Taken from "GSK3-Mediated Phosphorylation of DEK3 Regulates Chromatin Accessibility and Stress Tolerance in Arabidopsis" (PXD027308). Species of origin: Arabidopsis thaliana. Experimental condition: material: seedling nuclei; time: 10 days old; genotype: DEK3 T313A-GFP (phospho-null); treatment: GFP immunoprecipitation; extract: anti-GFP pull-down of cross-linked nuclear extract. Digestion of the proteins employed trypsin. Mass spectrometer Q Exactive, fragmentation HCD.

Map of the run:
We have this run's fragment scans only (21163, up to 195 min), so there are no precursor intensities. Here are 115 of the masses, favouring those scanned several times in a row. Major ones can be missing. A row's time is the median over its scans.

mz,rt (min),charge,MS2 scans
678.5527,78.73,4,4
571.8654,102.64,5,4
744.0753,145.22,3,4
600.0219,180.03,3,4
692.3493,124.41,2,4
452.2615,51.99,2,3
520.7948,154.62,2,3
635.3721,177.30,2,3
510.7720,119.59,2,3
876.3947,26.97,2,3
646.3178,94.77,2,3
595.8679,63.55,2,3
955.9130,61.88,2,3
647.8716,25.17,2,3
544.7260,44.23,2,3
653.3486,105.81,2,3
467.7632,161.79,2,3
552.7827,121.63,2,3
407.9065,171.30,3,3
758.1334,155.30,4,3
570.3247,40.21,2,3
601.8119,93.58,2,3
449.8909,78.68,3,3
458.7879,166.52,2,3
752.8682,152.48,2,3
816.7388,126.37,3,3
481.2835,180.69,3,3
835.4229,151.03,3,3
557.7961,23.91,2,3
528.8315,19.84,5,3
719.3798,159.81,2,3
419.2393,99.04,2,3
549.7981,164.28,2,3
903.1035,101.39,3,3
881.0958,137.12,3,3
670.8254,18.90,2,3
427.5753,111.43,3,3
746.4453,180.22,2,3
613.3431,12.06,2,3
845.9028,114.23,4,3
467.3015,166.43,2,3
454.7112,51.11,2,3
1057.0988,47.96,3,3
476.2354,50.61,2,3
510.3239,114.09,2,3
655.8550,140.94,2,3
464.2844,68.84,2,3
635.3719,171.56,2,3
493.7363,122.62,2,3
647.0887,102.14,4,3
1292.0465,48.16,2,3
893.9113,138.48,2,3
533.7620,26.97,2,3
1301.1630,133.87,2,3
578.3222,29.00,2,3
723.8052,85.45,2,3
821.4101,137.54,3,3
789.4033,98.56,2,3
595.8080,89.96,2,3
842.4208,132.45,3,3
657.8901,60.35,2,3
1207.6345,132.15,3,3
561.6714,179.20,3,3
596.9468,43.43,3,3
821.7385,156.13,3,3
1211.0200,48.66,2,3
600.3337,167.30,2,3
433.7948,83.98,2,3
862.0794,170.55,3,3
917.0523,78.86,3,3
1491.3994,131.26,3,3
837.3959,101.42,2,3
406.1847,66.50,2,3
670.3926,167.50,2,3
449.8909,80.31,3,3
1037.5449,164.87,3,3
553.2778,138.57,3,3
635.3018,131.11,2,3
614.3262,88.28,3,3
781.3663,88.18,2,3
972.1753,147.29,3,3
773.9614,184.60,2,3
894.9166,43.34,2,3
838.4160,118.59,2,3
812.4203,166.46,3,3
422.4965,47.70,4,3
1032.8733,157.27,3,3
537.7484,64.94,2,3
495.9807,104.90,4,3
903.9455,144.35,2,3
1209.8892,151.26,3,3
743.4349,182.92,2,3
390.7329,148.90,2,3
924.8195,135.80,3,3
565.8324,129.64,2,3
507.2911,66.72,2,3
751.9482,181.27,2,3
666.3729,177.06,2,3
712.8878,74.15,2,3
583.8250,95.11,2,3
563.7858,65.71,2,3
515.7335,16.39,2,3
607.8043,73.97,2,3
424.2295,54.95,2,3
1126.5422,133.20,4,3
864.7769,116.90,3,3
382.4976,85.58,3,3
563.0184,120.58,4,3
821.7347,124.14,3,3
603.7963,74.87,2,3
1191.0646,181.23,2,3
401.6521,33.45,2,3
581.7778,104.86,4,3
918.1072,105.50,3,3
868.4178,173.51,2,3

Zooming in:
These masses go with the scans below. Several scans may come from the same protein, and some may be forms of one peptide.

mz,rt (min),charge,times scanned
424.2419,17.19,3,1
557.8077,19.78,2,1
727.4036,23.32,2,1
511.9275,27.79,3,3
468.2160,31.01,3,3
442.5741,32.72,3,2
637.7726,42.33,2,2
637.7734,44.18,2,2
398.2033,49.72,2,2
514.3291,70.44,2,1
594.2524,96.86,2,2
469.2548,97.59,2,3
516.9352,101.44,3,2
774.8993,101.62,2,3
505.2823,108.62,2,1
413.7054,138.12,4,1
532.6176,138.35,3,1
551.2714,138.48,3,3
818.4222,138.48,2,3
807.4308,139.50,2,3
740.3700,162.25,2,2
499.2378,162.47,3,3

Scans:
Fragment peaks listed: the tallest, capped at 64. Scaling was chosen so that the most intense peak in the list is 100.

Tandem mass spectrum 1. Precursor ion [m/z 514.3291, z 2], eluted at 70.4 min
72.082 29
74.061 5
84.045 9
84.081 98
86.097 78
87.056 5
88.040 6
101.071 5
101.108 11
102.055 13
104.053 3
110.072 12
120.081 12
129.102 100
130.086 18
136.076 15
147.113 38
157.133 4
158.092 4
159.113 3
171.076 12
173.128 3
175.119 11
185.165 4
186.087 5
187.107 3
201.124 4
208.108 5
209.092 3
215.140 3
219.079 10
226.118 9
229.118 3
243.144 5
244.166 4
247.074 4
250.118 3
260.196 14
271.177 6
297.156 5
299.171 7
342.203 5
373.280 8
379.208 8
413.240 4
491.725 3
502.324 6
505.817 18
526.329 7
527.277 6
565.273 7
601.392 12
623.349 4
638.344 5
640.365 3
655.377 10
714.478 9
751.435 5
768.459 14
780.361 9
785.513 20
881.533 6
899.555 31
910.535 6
Fragment ions:
- y1, 147.113
- y2, 260.196
- y3, 373.280
- y4, 502.324
- y5, 601.392
- y6, 714.478
- y7, 785.513
- y8, 899.555
- b2, 243.144
- b5, 526.329
- b6, 655.377
- b7, 768.459
- y1-H2O, 129.102
- y1-NH3, 130.086
- b2-NH3, 226.118
- b3-NH3, 297.156
- b6-NH3, 638.344
- b7-NH3, 751.435
- a1, 101.108
- prec-NH3(2+), 505.817
- NA-CO internal, 158.092
- NA internal, 186.087
- VE-CO internal, 201.124
- VE internal, 229.118
- NAI internal, 299.171
- IVE internal, 342.203
- AIVE internal, 413.240
- immonium V, 72.082
- immonium E-H2O, 84.045
- immonium K-NH3, 84.081
- immonium L/I, 86.097
- immonium N, 87.056
- immonium E, 102.055
Call: KNAIVEILK, confident, 99%
Protein: DEK domain-containing chromatin-associated protein 3 (DEK3, Q9SUA1)

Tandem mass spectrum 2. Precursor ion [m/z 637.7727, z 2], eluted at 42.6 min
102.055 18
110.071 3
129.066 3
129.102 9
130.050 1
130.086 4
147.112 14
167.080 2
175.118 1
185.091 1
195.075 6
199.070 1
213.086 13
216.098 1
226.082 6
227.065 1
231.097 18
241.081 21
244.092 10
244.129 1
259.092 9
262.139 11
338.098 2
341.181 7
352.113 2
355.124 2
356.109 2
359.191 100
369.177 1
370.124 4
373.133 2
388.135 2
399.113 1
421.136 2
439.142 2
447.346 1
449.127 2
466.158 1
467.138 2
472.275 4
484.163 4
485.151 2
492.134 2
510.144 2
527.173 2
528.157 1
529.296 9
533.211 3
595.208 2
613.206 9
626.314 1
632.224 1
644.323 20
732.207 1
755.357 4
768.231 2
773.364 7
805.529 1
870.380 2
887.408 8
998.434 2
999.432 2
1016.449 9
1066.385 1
Fragment ions:
- y1, 147.112
- y2, 262.139
- y3, 359.191
- y4, 472.275
- y5, 529.296
- y6, 644.323
- y7, 773.364
- y8, 887.408
- y9, 1016.449
- b2, 259.092
- b3, 388.135
- y1-H2O, 129.102
- y1-NH3, 130.086
- y2-H2O, 244.129
- y3-H2O, 341.181
- y6-H2O, 626.314
- y7-H2O, 755.357
- y8-NH3, 870.380
- y9-H2O, 998.434
- y9-NH3, 999.432
- b2-H2O, 241.081
- b3-H2O, 370.124
- b4-H2O, 484.163
- b4-NH3, 485.151
- b5-H2O, 613.206
- a1, 102.055
- a2, 231.097
- PD-CO internal, 185.091
- PD internal, 213.086
- EN-CO internal, 216.098
- EN-H2O internal, 226.082
- EN internal, 244.092
- EEN-H2O internal, 355.124
- EEN internal, 373.133
Call: EEENEN(deam)GIPDK, confident, 99%
Protein: DEK domain-containing chromatin-associated protein 3 (DEK3, Q9SUA1) (or a close relative)

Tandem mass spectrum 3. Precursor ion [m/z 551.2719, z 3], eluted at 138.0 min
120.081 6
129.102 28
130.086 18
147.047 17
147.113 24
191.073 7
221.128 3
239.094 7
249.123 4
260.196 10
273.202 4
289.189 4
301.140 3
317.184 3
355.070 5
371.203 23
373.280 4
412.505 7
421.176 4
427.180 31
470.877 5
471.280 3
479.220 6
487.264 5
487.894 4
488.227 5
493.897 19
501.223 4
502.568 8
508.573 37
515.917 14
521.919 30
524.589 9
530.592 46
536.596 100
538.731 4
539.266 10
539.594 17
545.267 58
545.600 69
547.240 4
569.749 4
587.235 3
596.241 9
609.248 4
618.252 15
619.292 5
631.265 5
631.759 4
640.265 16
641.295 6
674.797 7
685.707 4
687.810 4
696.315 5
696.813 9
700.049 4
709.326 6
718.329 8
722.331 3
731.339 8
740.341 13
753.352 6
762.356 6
Fragment ions: none made
Call: not identified

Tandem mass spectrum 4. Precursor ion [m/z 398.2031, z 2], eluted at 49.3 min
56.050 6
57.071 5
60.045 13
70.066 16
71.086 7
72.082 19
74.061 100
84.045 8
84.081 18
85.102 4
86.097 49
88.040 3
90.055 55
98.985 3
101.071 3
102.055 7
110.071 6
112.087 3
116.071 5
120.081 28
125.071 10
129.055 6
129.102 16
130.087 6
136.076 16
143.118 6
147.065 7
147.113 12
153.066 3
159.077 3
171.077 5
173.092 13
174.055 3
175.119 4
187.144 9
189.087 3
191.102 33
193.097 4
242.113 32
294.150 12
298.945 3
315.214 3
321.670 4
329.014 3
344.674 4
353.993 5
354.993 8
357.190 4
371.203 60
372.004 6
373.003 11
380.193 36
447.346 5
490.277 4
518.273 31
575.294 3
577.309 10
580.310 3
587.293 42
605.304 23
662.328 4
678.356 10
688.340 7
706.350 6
Fragment ions:
- y1, 90.055
- y2, 191.102
- b3, 371.203
- b4, 518.273
- b5, 605.304
- b6, 706.350
- y2-H2O, 173.092
- b5-H2O, 587.293
- b5-H2O(2+), 294.150
- b6-H2O, 688.340
- b6-H2O(2+), 344.674
- a4, 490.277
- a5, 577.309
- a6, 678.356
- immonium S, 60.045
- immonium V, 72.082
- immonium T, 74.061
- immonium D, 88.040
- immonium R-NH3, 112.087
- immonium F, 120.081
Call: RVDFSTA, probable, 90%
Protein: DEK domain-containing chromatin-associated protein 3 (DEK3, Q9SUA1)

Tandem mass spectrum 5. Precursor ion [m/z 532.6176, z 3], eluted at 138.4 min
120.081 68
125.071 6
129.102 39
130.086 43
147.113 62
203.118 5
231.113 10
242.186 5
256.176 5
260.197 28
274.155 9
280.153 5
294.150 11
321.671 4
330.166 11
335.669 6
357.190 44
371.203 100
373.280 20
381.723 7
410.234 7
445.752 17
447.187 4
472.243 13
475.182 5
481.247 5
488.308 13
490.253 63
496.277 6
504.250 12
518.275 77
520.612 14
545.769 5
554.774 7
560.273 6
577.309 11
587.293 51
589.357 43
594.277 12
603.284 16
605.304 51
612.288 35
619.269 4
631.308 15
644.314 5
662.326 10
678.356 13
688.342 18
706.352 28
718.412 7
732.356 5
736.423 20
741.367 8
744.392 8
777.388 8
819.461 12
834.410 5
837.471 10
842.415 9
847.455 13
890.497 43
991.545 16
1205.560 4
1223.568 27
Compared with scan 4, the neutral mass is about 800.44 Da heavier. Recurring here: scan 4's b3, b4, b5 and b6. Moved by the same mass: that scan's y1 to 890.497 (y8 here), y2 to 991.545 (y9 here).
Fragment ions:
- y1, 147.113
- y2, 260.197
- y3, 373.280
- y4, 488.308
- y5, 589.357
- y6, 736.423
- y7, 819.461
- y7(2+), 410.234
- y8, 890.497
- y8(2+), 445.752
- y9, 991.545
- y9(2+), 496.277
- b2, 256.176
- b3, 371.203
- b4, 518.275
- b5, 605.304
- b6, 706.352
- b7, 777.388
- b9(2+), 504.250
- b10(2+), 554.774
- b11, 1223.568
- b11(2+), 612.288
- y1-H2O, 129.102
- y1-NH3, 130.086
- y2-H2O, 242.186
- y6-H2O, 718.412
- y12-NH3(2+), 662.326
- b2-NH3(2+), 120.081
- b5-H2O, 587.293
- b5-H2O(2+), 294.150
- b6-H2O, 688.342
- b8-H2O, 842.415
- b10-H2O(2+), 545.769
- b11-H2O, 1205.560
- b11-H2O(2+), 603.284
- a5, 577.309
- a6, 678.356
- T(-h2o)F-CO internal, 203.118
- T(-h2o)F internal, 231.113
- TDI internal, 330.166
- T(-h2o)FTD internal, 447.187
Call: RVDFSTAT(-h2o)FTDILK, probable, 90%
Protein: DEK domain-containing chromatin-associated protein 3 (DEK3, Q9SUA1)

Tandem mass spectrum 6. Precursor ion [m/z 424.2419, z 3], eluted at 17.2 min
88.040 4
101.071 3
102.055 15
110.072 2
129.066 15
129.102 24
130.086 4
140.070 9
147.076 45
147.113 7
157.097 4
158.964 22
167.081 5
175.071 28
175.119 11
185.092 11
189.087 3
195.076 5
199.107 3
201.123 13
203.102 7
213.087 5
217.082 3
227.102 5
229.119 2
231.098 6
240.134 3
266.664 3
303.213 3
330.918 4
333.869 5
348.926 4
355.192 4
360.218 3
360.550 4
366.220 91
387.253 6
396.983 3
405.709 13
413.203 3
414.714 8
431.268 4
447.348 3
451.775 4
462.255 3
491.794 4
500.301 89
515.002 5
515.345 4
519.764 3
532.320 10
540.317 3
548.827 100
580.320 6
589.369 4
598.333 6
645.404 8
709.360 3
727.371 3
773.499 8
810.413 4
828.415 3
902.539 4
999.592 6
Fragment ions:
- y1, 175.119
- y2, 303.213
- y3, 431.268
- y4, 532.320
- y4(2+), 266.664
- y5, 645.404
- y6, 773.499
- y6(2+), 387.253
- y7, 902.539
- y7(2+), 451.775
- y8, 999.592
- y8(2+), 500.301
- y8(3+), 333.869
- y9(2+), 548.827
- y9(3+), 366.220
- b2, 175.071
- y9-NH3(2+), 540.317
- a2, 147.076
- SP-CO internal, 157.097
- SP-H2O internal, 167.081
- SP internal, 185.092
- PE-CO internal, 199.107
- PE internal, 227.102
- immonium Q, 101.071
- immonium E, 102.055
Call: SSPPEKITQKR, confident, 99%
Protein: DEK domain-containing chromatin-associated protein 3 (DEK3, Q9SUA1)

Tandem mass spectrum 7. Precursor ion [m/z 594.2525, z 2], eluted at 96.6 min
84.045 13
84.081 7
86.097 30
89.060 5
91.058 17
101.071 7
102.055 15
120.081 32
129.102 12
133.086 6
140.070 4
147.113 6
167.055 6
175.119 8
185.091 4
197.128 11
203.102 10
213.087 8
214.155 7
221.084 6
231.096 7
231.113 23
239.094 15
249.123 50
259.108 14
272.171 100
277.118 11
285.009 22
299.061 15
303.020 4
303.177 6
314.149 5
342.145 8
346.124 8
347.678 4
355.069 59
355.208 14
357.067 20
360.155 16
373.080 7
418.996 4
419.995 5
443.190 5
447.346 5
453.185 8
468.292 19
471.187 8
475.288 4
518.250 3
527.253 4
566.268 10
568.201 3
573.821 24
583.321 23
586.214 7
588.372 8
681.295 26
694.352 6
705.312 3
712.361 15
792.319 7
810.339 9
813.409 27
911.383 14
Fragment ions:
- y1, 175.119
- y2, 272.171
- y3, 453.185
- y4, 566.268
- y5, 681.295
- y6, 810.339
- y7, 911.383
- b2, 277.118
- y3-H3PO4, 355.208
- y4-H3PO4, 468.292
- y5-H3PO4, 583.321
- y6-H3PO4, 712.361
- y7-H3PO4, 813.409
- b2-H2O, 259.108
- b3-H2O, 360.155
- a1, 102.055
- a2, 249.123
- TE-CO internal, 203.102
- TE-H2O internal, 213.087
- TE internal, 231.096
- TED internal, 346.124
- immonium E-H2O, 84.045
- immonium L/I, 86.097
- immonium F, 120.081
Call: EFTEDLT(ph)PR, confident, 99%
Protein: DEK domain-containing chromatin-associated protein 3 (DEK3, Q9SUA1)

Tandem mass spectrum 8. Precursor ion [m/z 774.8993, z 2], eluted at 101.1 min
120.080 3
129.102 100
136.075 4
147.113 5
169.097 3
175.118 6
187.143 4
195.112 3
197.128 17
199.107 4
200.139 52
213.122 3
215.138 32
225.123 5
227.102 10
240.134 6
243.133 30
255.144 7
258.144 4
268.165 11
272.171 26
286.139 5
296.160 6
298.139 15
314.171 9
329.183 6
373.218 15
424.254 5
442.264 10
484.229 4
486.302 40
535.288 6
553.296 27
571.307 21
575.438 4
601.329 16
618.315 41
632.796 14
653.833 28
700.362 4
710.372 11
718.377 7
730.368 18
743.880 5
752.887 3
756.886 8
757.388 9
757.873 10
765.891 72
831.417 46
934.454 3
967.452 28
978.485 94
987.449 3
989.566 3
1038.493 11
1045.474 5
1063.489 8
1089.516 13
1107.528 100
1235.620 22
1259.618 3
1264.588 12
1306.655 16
Fragment ions:
- y1, 175.118
- y2, 272.171
- y3, 373.218
- y4, 486.302
- y5, 601.329
- y6, 730.368
- y7, 831.417
- y8, 978.485
- y9, 1107.528
- y10, 1235.620
- y10(2+), 618.315
- y11, 1306.655
- y11(2+), 653.833
- y12(2+), 710.372
- b2, 243.133
- b3, 314.171
- b4, 442.264
- b5, 571.307
- b6, 718.377
- b9, 1063.489
- y2-NH3, 255.144
- y9-H2O, 1089.516
- b2-H2O, 225.123
- b3-H2O, 296.160
- b4-H2O, 424.254
- b5-H2O, 553.296
- b6-H2O, 700.362
- b9-H2O, 1045.474
- b11-H2O, 1259.618
- a2, 215.138
- prec-H2O(2+), 765.891
- TP internal, 199.107
- AK internal, 200.139
- KE-H2O internal, 240.134
- KE internal, 258.144
- AKE internal, 329.183
- immonium F, 120.080
Call: ELAKEFTEDLTPR, confident, 99%
Protein: DEK domain-containing chromatin-associated protein 3 (DEK3, Q9SUA1)

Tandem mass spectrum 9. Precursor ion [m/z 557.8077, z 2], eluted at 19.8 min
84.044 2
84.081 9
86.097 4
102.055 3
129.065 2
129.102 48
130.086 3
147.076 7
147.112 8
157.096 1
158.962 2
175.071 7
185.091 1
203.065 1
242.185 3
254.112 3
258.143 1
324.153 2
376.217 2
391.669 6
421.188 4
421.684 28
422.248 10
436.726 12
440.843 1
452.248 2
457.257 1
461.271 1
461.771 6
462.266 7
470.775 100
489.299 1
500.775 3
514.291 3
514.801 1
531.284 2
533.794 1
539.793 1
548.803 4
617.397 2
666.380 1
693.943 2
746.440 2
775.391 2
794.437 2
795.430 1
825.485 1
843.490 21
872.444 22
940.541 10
Against scan 6, this peptide measures about 156.10 Da lighter. Shared peaks include that scan's b2. Shifted by that mass: that scan's y2 to 147.112 (y1 here), y4 to 376.217 (y3 here), y5 to 489.299 (y4 here), y6 to 617.397 (y5 here), y7 to 746.440 (y6 here).
Fragment ions:
- y1, 147.112
- y3, 376.217
- y4, 489.299
- y5, 617.397
- y6, 746.440
- y7, 843.490
- y7(2+), 422.248
- y8, 940.541
- y8(2+), 470.775
- y9(2+), 514.291
- b2, 175.071
- y1-H2O, 129.102
- y1-NH3, 130.086
- y2-NH3, 258.143
- y7-H2O, 825.485
- y8-H2O(2+), 461.771
- y8-NH3(2+), 462.266
- b3-H2O, 254.112
- a2, 147.076
- prec-H2O(2+), 548.803
- SP-CO internal, 157.096
- SP internal, 185.091
- KI internal, 242.185
- PPE internal, 324.153
- PPEK internal, 452.248
- PPEKIT internal, 666.380
- immonium E-H2O, 84.044
- immonium K-NH3, 84.081
- immonium L/I, 86.097
- immonium E, 102.055
Call: SSPPEKITQK, confident, 99%
Protein: DEK domain-containing chromatin-associated protein 3 (DEK3, Q9SUA1)

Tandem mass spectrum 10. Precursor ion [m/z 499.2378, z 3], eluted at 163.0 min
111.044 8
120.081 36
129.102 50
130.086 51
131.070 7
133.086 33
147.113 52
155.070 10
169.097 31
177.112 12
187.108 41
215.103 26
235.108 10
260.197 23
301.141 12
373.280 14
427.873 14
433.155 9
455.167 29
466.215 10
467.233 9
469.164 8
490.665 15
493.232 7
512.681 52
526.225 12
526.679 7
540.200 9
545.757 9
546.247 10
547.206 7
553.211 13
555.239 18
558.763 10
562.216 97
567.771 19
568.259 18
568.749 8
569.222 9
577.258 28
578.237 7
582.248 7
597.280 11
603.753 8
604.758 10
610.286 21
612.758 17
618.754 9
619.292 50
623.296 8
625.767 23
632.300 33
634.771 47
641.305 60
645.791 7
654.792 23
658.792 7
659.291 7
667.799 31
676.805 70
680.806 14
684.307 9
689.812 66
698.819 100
Relative to scan 5, this peptide measures about 100.14 Da lighter. Shared peaks include that scan's y1, y2 and y3.
Fragment ions:
- y1, 147.113
- y2, 260.197
- y3, 373.280
- y10(2+), 567.771
- y11(2+), 641.305
- y11(3+), 427.873
- y12(2+), 698.819
- y12(3+), 466.215
- b2, 215.103
- y1-H2O, 129.102
- y1-NH3, 130.086
- y10-H2O(2+), 558.763
- y11-H2O(2+), 632.300
- y12-H2O(2+), 689.812
- a2, 187.108
- prec-H2O(3+), 493.232
- immonium F, 120.081
Call: VDFSTATFTDILK plus a calcium ion in place of two protons (+37.947 Da), site not determined, probable, 90%
Protein: DEK domain-containing chromatin-associated protein 3 (DEK3, Q9SUA1)

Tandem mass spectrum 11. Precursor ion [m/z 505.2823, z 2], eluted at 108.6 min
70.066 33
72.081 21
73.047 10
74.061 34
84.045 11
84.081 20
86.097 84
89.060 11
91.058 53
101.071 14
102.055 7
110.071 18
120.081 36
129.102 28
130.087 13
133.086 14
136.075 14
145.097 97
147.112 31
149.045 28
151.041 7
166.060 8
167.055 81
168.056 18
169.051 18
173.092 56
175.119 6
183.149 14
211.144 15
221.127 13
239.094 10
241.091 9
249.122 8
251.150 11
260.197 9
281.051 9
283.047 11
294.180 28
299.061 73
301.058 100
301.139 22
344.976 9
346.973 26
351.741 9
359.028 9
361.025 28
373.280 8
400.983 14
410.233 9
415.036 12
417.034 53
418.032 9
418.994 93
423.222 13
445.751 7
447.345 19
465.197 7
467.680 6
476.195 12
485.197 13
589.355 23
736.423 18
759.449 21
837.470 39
Compared with scan 10, this peptide measures about 486.14 Da lighter. Recurring here: scan 10's y1, y2 and y3.
Fragment ions:
- y1, 147.112
- y2, 260.197
- y3, 373.280
- y5, 589.355
- y6, 736.423
- y7, 837.470
- b2, 173.092
- y1-H2O, 129.102
- y1-NH3, 130.087
- y7-H2O(2+), 410.233
- y8-H2O(2+), 445.751
- a1, 74.061
- a2, 145.097
- TFTD internal, 465.197
- immonium K-NH3, 84.081
- immonium L/I, 86.097
- immonium F, 120.081
Call: TATFTDILK, confident, 99%
Protein: DEK domain-containing chromatin-associated protein 3 (DEK3, Q9SUA1) (or a close relative)

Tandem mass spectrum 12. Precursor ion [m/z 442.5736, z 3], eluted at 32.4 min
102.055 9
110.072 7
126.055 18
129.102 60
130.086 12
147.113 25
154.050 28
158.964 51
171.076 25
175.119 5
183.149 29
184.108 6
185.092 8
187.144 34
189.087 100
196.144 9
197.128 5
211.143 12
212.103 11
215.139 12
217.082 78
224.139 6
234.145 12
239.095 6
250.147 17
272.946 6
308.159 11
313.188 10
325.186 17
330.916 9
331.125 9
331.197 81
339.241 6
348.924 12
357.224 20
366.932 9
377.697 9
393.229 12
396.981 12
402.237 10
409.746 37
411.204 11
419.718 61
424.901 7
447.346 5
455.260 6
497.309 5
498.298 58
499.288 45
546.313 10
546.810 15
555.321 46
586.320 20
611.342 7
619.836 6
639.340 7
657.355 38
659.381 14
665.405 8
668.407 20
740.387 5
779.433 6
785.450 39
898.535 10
Fragment ions:
- y1, 147.113
- y2, 234.145
- y3, 331.197
- y4, 402.237
- y5, 499.288
- y5(2+), 250.147
- y6, 586.320
- y7, 657.355
- y8, 785.450
- y8(2+), 393.229
- y9, 898.535
- y10(2+), 498.298
- y11(2+), 555.321
- y12(2+), 619.836
- b2, 217.082
- b3, 331.125
- b7, 740.387
- y1-H2O, 129.102
- y1-NH3, 130.086
- y3-H2O, 313.188
- y7-H2O, 639.340
- y11-H2O(2+), 546.313
- y11-NH3(2+), 546.810
- a2, 189.087
- PI-CO internal, 183.149
- NP-CO internal, 184.108
- SP internal, 185.092
- PI internal, 211.143
- NP internal, 212.103
- NPI internal, 325.186
- PIK internal, 339.241
- PIKAS internal, 497.309
- immonium E, 102.055
Call: SENPIKASPAPSK, confident, 99%
Protein: DEK domain-containing chromatin-associated protein 3 (DEK3, Q9SUA1)

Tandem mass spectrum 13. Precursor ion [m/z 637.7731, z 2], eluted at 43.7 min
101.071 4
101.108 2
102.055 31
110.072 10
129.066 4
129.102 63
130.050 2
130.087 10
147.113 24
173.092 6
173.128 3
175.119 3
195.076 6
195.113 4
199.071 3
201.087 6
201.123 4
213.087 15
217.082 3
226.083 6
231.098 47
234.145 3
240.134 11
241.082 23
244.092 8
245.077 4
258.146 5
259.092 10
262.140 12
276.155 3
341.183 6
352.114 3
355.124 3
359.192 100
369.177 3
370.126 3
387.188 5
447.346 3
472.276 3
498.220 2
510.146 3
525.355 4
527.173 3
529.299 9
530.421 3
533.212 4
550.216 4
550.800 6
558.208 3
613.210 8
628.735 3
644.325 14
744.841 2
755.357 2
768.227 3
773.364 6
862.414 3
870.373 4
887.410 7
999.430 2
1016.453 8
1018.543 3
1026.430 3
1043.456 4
Same precursor as scan 2. Recurring here: scan 2's y2, y3, y4, y5, y6, y7, y8 and y9.
Fragment ions:
- y1, 147.113
- y2, 262.140
- y3, 359.192
- y4, 472.276
- y5, 529.299
- y6, 644.325
- y7, 773.364
- y7(2+), 387.188
- y8, 887.410
- y9, 1016.453
- b2, 259.092
- y1-H2O, 129.102
- y1-NH3, 130.087
- y3-H2O, 341.183
- y7-H2O, 755.357
- y9-NH3, 999.430
- b2-H2O, 241.082
- b3-H2O, 370.126
- b5-H2O, 613.210
- a1, 102.055
- a2, 231.098
- PD internal, 213.087
- EN(deam)-CO internal, 217.082
- EN-H2O internal, 226.083
- EN internal, 244.092
- EN(deam) internal, 245.077
- immonium K, 101.108
Call: EEENEN(deam)GIPDK, confident, 99%
Protein: DEK domain-containing chromatin-associated protein 3 (DEK3, Q9SUA1) (or a close relative)

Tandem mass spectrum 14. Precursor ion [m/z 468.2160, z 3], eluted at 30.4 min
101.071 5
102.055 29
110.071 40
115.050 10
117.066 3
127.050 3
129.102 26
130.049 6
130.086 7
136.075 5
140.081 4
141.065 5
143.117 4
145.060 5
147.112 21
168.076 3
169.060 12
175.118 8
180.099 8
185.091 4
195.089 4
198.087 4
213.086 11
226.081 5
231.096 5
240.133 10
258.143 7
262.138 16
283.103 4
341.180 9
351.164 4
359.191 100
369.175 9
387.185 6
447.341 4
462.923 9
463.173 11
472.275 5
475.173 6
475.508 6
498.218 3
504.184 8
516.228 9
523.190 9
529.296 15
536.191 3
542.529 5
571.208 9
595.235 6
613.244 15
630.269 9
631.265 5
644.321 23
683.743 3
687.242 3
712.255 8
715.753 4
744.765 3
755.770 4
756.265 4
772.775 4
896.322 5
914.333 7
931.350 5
Against scan 13, the neutral mass is about 128.09 Da heavier. Recurring here: that scan's y1, y2, y3, y4, y5 and y6. Moved by the same mass: scan 13's b2 to 387.185 (b3 here).
Fragment ions:
- y1, 147.112
- y2, 262.138
- y3, 359.191
- y3(2+), 180.099
- y4, 472.275
- y5, 529.296
- y6, 644.321
- b2, 258.143
- b3, 387.185
- b4, 516.228
- b5, 630.269
- b8, 931.350
- y1-H2O, 129.102
- y1-NH3, 130.086
- y3-H2O, 341.180
- b2-H2O, 240.133
- b3-H2O, 369.175
- b3-H2O(2+), 185.091
- b4-H2O, 498.218
- b5-NH3, 613.244
- b8-NH3, 914.333
- PD internal, 213.086
- immonium E, 102.055
Call: KEEENEN(deam)GIPDK, confident, 99%
Protein: DEK domain-containing chromatin-associated protein 3 (DEK3, Q9SUA1)

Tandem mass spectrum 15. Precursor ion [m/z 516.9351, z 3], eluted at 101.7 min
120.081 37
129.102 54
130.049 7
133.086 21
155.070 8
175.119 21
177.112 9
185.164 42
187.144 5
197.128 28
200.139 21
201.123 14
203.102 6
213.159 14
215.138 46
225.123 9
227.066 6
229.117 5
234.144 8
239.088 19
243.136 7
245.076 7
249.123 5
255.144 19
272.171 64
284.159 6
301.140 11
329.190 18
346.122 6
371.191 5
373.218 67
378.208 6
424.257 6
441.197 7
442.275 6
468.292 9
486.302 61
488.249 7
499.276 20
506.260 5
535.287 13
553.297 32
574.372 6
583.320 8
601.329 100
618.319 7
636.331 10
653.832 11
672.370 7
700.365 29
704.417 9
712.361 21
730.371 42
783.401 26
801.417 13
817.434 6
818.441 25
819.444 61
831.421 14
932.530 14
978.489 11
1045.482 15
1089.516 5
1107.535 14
The same neutral mass as scan 8, in a different charge state. Shared peaks include scan 8's y4, y5, y6, y7, y8, y9, y10(2+) and y11(2+).
Fragment ions:
- y1, 175.119
- y2, 272.171
- y3, 373.218
- y4, 486.302
- y5, 601.329
- y6, 730.371
- y7, 831.421
- y8, 978.489
- y9, 1107.535
- y10(2+), 618.319
- y11(2+), 653.832
- b2, 243.136
- y2-NH3, 255.144
- y4-H2O, 468.292
- y5-H2O, 583.320
- y6-H2O, 712.361
- y9-H2O, 1089.516
- b2-H2O, 225.123
- b4-H2O, 424.257
- b5-H2O, 553.297
- b6-H2O, 700.365
- b7-H2O, 801.417
- b9-H2O, 1045.482
- a2, 215.138
- AK internal, 200.139
- DL-CO internal, 201.123
- ED-H2O internal, 227.066
- DL internal, 229.117
- ED internal, 245.076
- FT internal, 249.123
- TED internal, 346.122
- KEFT internal, 506.260
- immonium F, 120.081
Call: ELAKEFTEDLTPR, confident, 99%
Protein: DEK domain-containing chromatin-associated protein 3 (DEK3, Q9SUA1)

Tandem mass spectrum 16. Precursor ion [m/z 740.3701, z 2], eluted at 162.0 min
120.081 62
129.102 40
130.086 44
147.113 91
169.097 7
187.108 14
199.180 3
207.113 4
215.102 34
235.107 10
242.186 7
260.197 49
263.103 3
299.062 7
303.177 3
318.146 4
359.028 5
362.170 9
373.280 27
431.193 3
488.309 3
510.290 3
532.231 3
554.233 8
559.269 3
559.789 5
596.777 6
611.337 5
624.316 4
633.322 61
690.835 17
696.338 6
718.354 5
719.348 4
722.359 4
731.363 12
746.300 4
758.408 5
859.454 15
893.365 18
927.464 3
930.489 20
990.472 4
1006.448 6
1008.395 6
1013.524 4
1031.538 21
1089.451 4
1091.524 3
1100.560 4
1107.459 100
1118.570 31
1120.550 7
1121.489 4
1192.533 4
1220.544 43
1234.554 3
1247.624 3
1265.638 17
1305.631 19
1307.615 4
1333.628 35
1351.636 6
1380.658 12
Relative to scan 10, this peptide measures about 15.97 Da lighter. The peaks in common include scan 10's b2, y1, y2 and y3. Shifted by that mass, divided by the ion's charge: scan 10's y10(2+) to 559.789, y11(2+) to 633.322, y12(2+) to 690.835.
Fragment ions:
- y1, 147.113
- y2, 260.197
- y3, 373.280
- y4, 510.290
- y5, 611.337
- y6, 758.408
- y7, 859.454
- y8, 930.489
- y9, 1031.538
- y10, 1118.570
- y10(2+), 559.789
- y11, 1265.638
- y11(2+), 633.322
- y12, 1380.658
- y12(2+), 690.835
- b2, 215.102
- b3, 362.170
- b10, 1107.459
- b11, 1220.544
- b12, 1333.628
- y1-H2O, 129.102
- y1-NH3, 130.086
- y2-H2O, 242.186
- y9-H2O, 1013.524
- y10-H2O, 1100.560
- y11-H2O, 1247.624
- y11-H2O(2+), 624.316
- b4-H2O, 431.193
- b10-H2O, 1089.451
- a2, 187.108
- a12, 1305.631
- prec-H2O(2+), 731.363
- FS-CO internal, 207.113
- FS internal, 235.107
- DF internal, 263.103
- immonium F, 120.081
Call: VDFSTATFTDILK, carrying a sodium ion in place of a proton (+21.982 Da) at an undetermined site, probable, 90%
Protein: DEK domain-containing chromatin-associated protein 3 (DEK3, Q9SUA1)

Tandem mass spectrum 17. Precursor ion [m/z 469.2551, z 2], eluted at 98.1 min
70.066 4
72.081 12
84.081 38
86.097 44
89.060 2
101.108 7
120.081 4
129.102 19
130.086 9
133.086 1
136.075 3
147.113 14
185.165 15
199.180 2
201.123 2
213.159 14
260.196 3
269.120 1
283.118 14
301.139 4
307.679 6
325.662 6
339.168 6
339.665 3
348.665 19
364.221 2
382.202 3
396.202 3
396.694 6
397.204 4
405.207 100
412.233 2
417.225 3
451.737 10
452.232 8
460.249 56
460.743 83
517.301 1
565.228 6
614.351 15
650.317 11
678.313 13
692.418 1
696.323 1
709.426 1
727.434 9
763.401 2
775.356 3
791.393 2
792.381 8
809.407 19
Fragment ions: none made
Call: no reliable match

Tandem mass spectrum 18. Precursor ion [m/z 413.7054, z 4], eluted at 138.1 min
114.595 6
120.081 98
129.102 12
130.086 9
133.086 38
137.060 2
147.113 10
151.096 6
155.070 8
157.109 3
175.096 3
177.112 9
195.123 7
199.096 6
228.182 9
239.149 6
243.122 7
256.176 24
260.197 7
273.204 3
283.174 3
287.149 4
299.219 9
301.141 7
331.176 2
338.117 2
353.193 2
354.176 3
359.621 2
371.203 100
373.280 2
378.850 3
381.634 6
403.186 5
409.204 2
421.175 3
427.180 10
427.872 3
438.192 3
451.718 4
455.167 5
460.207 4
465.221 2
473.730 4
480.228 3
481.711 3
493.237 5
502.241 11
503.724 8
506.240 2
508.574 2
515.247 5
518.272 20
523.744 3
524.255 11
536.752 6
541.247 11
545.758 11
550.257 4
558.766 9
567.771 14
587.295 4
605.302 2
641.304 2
Against scan 10, this peptide measures about 156.10 Da heavier. The peaks in common include that scan's y1, y2, y3, y10(2+) and y11(2+). Shifted by that mass: that scan's b2 to 371.203 (b3 here).
Fragment ions:
- y1, 147.113
- y2, 260.197
- y3, 373.280
- y8(2+), 473.730
- y9(2+), 524.255
- y10(2+), 567.771
- y11(2+), 641.304
- b2, 256.176
- b3, 371.203
- b4, 518.272
- b5, 605.302
- y1-H2O, 129.102
- y1-NH3, 130.086
- y8-NH3(2+), 465.221
- y9-H2O(2+), 515.247
- y10-H2O(2+), 558.766
- b2-NH3, 239.149
- b2-NH3(2+), 120.081
- b3-H2O, 353.193
- b3-NH3, 354.176
- b5-H2O, 587.295
- a2, 228.182
- prec-H2O(4+), 409.204
Call: RVDFSTATFTDILK, carrying a calcium ion in place of two protons (+37.947 Da) at an undetermined site, probable, 90%
Protein: DEK domain-containing chromatin-associated protein 3 (DEK3, Q9SUA1)

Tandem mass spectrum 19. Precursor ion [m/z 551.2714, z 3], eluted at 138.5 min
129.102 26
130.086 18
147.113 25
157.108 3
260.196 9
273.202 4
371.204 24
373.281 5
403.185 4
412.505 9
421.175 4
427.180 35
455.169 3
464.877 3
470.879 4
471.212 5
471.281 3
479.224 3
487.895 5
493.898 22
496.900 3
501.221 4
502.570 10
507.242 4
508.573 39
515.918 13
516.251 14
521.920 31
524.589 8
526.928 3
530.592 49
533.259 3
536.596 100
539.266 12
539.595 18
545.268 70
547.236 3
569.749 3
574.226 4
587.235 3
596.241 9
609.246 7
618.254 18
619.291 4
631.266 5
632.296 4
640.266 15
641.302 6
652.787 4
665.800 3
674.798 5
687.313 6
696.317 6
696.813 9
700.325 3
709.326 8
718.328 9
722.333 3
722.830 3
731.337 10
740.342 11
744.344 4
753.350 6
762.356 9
Same neutral mass and time as scan 18, whose b3, y2, y3 and y11(2+) recur. So it is probably the same peptide, although on its own this scan gives no match.
Fragment ions: none made
Call: no reliable match

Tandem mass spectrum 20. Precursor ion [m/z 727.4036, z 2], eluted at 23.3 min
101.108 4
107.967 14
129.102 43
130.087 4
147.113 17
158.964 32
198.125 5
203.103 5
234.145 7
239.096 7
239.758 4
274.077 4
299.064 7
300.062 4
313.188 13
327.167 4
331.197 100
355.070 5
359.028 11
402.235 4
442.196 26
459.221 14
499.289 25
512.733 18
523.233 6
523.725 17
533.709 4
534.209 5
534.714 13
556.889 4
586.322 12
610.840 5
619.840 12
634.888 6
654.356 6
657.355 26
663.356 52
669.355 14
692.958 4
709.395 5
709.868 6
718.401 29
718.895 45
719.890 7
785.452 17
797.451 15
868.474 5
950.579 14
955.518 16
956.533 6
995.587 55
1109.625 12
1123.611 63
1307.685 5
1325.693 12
Against scan 12, the neutral mass is about 128.09 Da heavier. Shared peaks include scan 12's y2, y3, y4, y5, y6, y7, y8 and y12(2+). Shifted by that mass: scan 12's b3 to 459.221 (b4 here).
Fragment ions:
- y1, 147.113
- y2, 234.145
- y3, 331.197
- y4, 402.235
- y5, 499.289
- y6, 586.322
- y7, 657.355
- y8, 785.452
- y10, 995.587
- y11, 1109.625
- y12(2+), 619.840
- y13, 1325.693
- y13(2+), 663.356
- b4, 459.221
- b6, 669.355
- b7, 797.451
- b9, 955.518
- b11, 1123.611
- b12(2+), 610.840
- b13, 1307.685
- b13(2+), 654.356
- y1-H2O, 129.102
- y1-NH3, 130.087
- y3-H2O, 313.188
- b2-H2O, 198.125
- b3-H2O, 327.167
- b4-NH3, 442.196
- a1, 101.108
- prec-H2O(2+), 718.401
- prec-NH3(2+), 718.895
Call: KSENPIKASPAPSK, confident, 99%
Protein: DEK domain-containing chromatin-associated protein 3 (DEK3, Q9SUA1)

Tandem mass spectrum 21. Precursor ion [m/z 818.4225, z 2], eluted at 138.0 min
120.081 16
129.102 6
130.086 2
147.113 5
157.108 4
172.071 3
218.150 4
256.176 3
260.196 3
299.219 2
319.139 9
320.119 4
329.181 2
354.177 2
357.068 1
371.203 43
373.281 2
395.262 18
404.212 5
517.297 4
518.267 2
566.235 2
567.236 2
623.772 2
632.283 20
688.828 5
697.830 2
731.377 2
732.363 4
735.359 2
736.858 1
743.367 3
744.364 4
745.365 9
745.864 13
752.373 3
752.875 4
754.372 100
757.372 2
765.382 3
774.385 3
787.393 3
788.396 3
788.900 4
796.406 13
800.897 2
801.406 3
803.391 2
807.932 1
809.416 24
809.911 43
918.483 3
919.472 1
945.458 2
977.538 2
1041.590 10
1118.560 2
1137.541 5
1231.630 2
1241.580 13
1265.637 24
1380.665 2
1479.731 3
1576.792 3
Relative to scan 16, this peptide measures about 156.10 Da heavier. The peaks in common include scan 16's y1, y2, y3, y10, y11 and y12. Shifted by that mass: that scan's b2 to 371.203 (b3 here), b3 to 518.267 (b4 here).
Fragment ions:
- y1, 147.113
- y2, 260.196
- y3, 373.281
- y10, 1118.560
- y11, 1265.637
- y12, 1380.665
- y13, 1479.731
- b2, 256.176
- b3, 371.203
- b4, 518.267
- b11(2+), 632.283
- b12(2+), 688.828
- b13(2+), 745.365
- y1-H2O, 129.102
- y1-NH3, 130.086
- b3-NH3, 354.177
- b11-NH3(2+), 623.772
- b13-NH3(2+), 736.858
- prec-H2O(2+), 809.416
- prec-NH3(2+), 809.911
- immonium F, 120.081
- b13(2+)+i, 745.864
Call: RVDFSTATFTDILK and a sodium ion in place of a proton (+21.982 Da), position not fixed by the fragments, probable, 90%
Protein: DEK domain-containing chromatin-associated protein 3 (DEK3, Q9SUA1)

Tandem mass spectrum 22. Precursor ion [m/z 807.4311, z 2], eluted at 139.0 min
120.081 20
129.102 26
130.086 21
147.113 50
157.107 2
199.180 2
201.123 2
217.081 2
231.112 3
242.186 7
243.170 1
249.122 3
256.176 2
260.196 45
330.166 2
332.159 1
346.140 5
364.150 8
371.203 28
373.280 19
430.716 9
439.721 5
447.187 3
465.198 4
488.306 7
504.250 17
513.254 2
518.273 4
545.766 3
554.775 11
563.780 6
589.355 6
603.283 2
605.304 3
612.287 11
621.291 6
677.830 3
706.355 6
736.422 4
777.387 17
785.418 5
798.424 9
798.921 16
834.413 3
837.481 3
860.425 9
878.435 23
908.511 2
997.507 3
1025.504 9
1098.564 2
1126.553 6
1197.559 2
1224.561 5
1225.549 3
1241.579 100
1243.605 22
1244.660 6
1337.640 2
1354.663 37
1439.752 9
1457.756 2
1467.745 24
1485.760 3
Compared with scan 5, this peptide measures about 18.02 Da heavier. Recurring here: that scan's b6, b7, y1, y2, y3, y4, y5 and y6. Shifted by that mass, divided by the ion's charge: that scan's b9(2+) to 513.254, b10(2+) to 563.780, b11 to 1241.579, b11(2+) to 621.291, y8 to 908.511.
Fragment ions:
- y1, 147.113
- y2, 260.196
- y3, 373.280
- y4, 488.306
- y5, 589.355
- y6, 736.422
- y8, 908.511
- y13, 1457.756
- b2, 256.176
- b3, 371.203
- b4, 518.273
- b5, 605.304
- b6, 706.355
- b7, 777.387
- b8, 878.435
- b8(2+), 439.721
- b9, 1025.504
- b9(2+), 513.254
- b10, 1126.553
- b10(2+), 563.780
- b11, 1241.579
- b11(2+), 621.291
- b12, 1354.663
- b12(2+), 677.830
- b13, 1467.745
- y1-H2O, 129.102
- y1-NH3, 130.086
- y2-H2O, 242.186
- y2-NH3, 243.170
- y13-H2O, 1439.752
- b8-H2O, 860.425
- b8-H2O(2+), 430.716
- b9-H2O(2+), 504.250
- b10-H2O(2+), 554.775
- b11-NH3, 1224.561
- b11-H2O(2+), 612.287
- b12-NH3, 1337.640
- a9, 997.507
- prec-H2O(2+), 798.424
- prec-NH3(2+), 798.921
- TD internal, 217.081
- TF-H2O internal, 231.112
- TF internal, 249.122
- TDI internal, 330.166
- FTD-H2O internal, 346.140
- FTD internal, 364.150
- TFTD internal, 465.198
- immonium F, 120.081
Call: RVDFSTATFTDILK, confident, 99%
Protein: DEK domain-containing chromatin-associated protein 3 (DEK3, Q9SUA1)

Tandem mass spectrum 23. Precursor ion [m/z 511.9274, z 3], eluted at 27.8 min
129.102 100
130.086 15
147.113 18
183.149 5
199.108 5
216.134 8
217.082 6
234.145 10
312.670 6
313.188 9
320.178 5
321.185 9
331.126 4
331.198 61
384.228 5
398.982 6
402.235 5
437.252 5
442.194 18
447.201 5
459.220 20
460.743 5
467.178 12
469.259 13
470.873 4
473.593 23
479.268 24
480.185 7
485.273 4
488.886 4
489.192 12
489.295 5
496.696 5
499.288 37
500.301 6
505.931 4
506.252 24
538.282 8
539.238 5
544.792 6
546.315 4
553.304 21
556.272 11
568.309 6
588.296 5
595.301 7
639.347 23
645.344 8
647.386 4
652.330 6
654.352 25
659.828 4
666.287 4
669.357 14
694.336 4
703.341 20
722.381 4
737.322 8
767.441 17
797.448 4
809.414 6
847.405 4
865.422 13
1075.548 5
Against scan 20, the neutral mass is about 79.97 Da heavier. Shared peaks include scan 20's b4, b6, b7, y1, y2, y3, y4 and y5. Shifted by that mass, divided by the ion's charge: that scan's b13(2+) to 694.336, y6 to 666.287, y7 to 737.322, y8 to 865.422, y10 to 1075.548.
Fragment ions:
- y1, 147.113
- y2, 234.145
- y3, 331.198
- y4, 402.235
- y5, 499.288
- y6, 666.287
- y7, 737.322
- y8, 865.422
- y10, 1075.548
- y10(2+), 538.282
- y11(2+), 595.301
- y12(2+), 659.828
- y13(2+), 703.341
- b2, 216.134
- b4, 459.220
- b5, 556.272
- b6, 669.357
- b7, 797.448
- b13(2+), 694.336
- y1-H2O, 129.102
- y1-NH3, 130.086
- y3-H2O, 313.188
- y4-H2O, 384.228
- y6-H3PO4, 568.309
- y7-H3PO4, 639.347
- y7-H3PO4(2+), 320.178
- y8-H3PO4, 767.441
- y8-H2O, 847.405
- y10-H3PO4(2+), 489.295
- y11-H3PO4(2+), 546.315
- y13-H3PO4(2+), 654.352
- b2-NH3, 199.108
- b4-NH3, 442.194
- b6-NH3, 652.330
- b9-H3PO4(2+), 469.259
- b11-H3PO4(2+), 553.304
- b13-H3PO4(2+), 645.344
- prec-H3PO4(3+), 479.268
- prec-H2O(3+), 505.931
- prec-NH3(3+), 506.252
- SE internal, 217.082
- SEN internal, 331.126
Call: KSENPIKAS(ph)PAPSK, confident, 99%
Protein: DEK domain-containing chromatin-associated protein 3 (DEK3, Q9SUA1)

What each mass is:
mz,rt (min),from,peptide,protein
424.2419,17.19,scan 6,SSPPEKITQKR,DEK3
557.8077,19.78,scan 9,SSPPEKITQK,DEK3
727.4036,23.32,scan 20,KSENPIKASPAPSK,DEK3
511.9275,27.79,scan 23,KSENPIKAS(ph)PAPSK,DEK3
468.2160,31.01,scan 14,KEEENEN(deam)GIPDK,DEK3
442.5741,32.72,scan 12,SENPIKASPAPSK,DEK3
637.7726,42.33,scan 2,EEENEN(deam)GIPDK,DEK3 (or a close relative)
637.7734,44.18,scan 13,EEENEN(deam)GIPDK,DEK3 (or a close relative)
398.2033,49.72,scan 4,RVDFSTA,DEK3
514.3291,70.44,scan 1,KNAIVEILK,DEK3
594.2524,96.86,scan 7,EFTEDLT(ph)PR,DEK3
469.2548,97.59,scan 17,not assigned,-
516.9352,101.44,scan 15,ELAKEFTEDLTPR,DEK3
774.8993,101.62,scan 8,ELAKEFTEDLTPR,DEK3
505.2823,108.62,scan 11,TATFTDILK,DEK3 (or a close relative)
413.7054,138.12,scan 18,RVDFSTATFTDILK with a calcium ion in place of two protons (+37.947 Da); the site is not settled,DEK3
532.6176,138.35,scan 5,RVDFSTAT(-h2o)FTDILK,DEK3
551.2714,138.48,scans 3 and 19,not assigned,-
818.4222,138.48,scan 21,"RVDFSTATFTDILK plus a sodium ion in place of a proton (+21.982 Da), site not determined",DEK3
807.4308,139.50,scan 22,RVDFSTATFTDILK,DEK3
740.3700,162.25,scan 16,VDFSTATFTDILK with a sodium ion in place of a proton (+21.982 Da); the site is not settled,DEK3
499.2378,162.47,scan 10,"VDFSTATFTDILK plus a calcium ion in place of two protons (+37.947 Da), site not determined",DEK3

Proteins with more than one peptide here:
- Scans 1, 2, 4, 5, 6, 7, 8, 9, 10, 11, 12, 13, 14, 15, 16, 18, 20, 21, 22 and 23: 13 peptides of DEK domain-containing chromatin-associated protein 3 (DEK3, Q9SUA1). These scans cover residues 545-556, 612-622, 646-659 and 683-718 of its 763 residues. 2 of the peptides could also come from a close relative.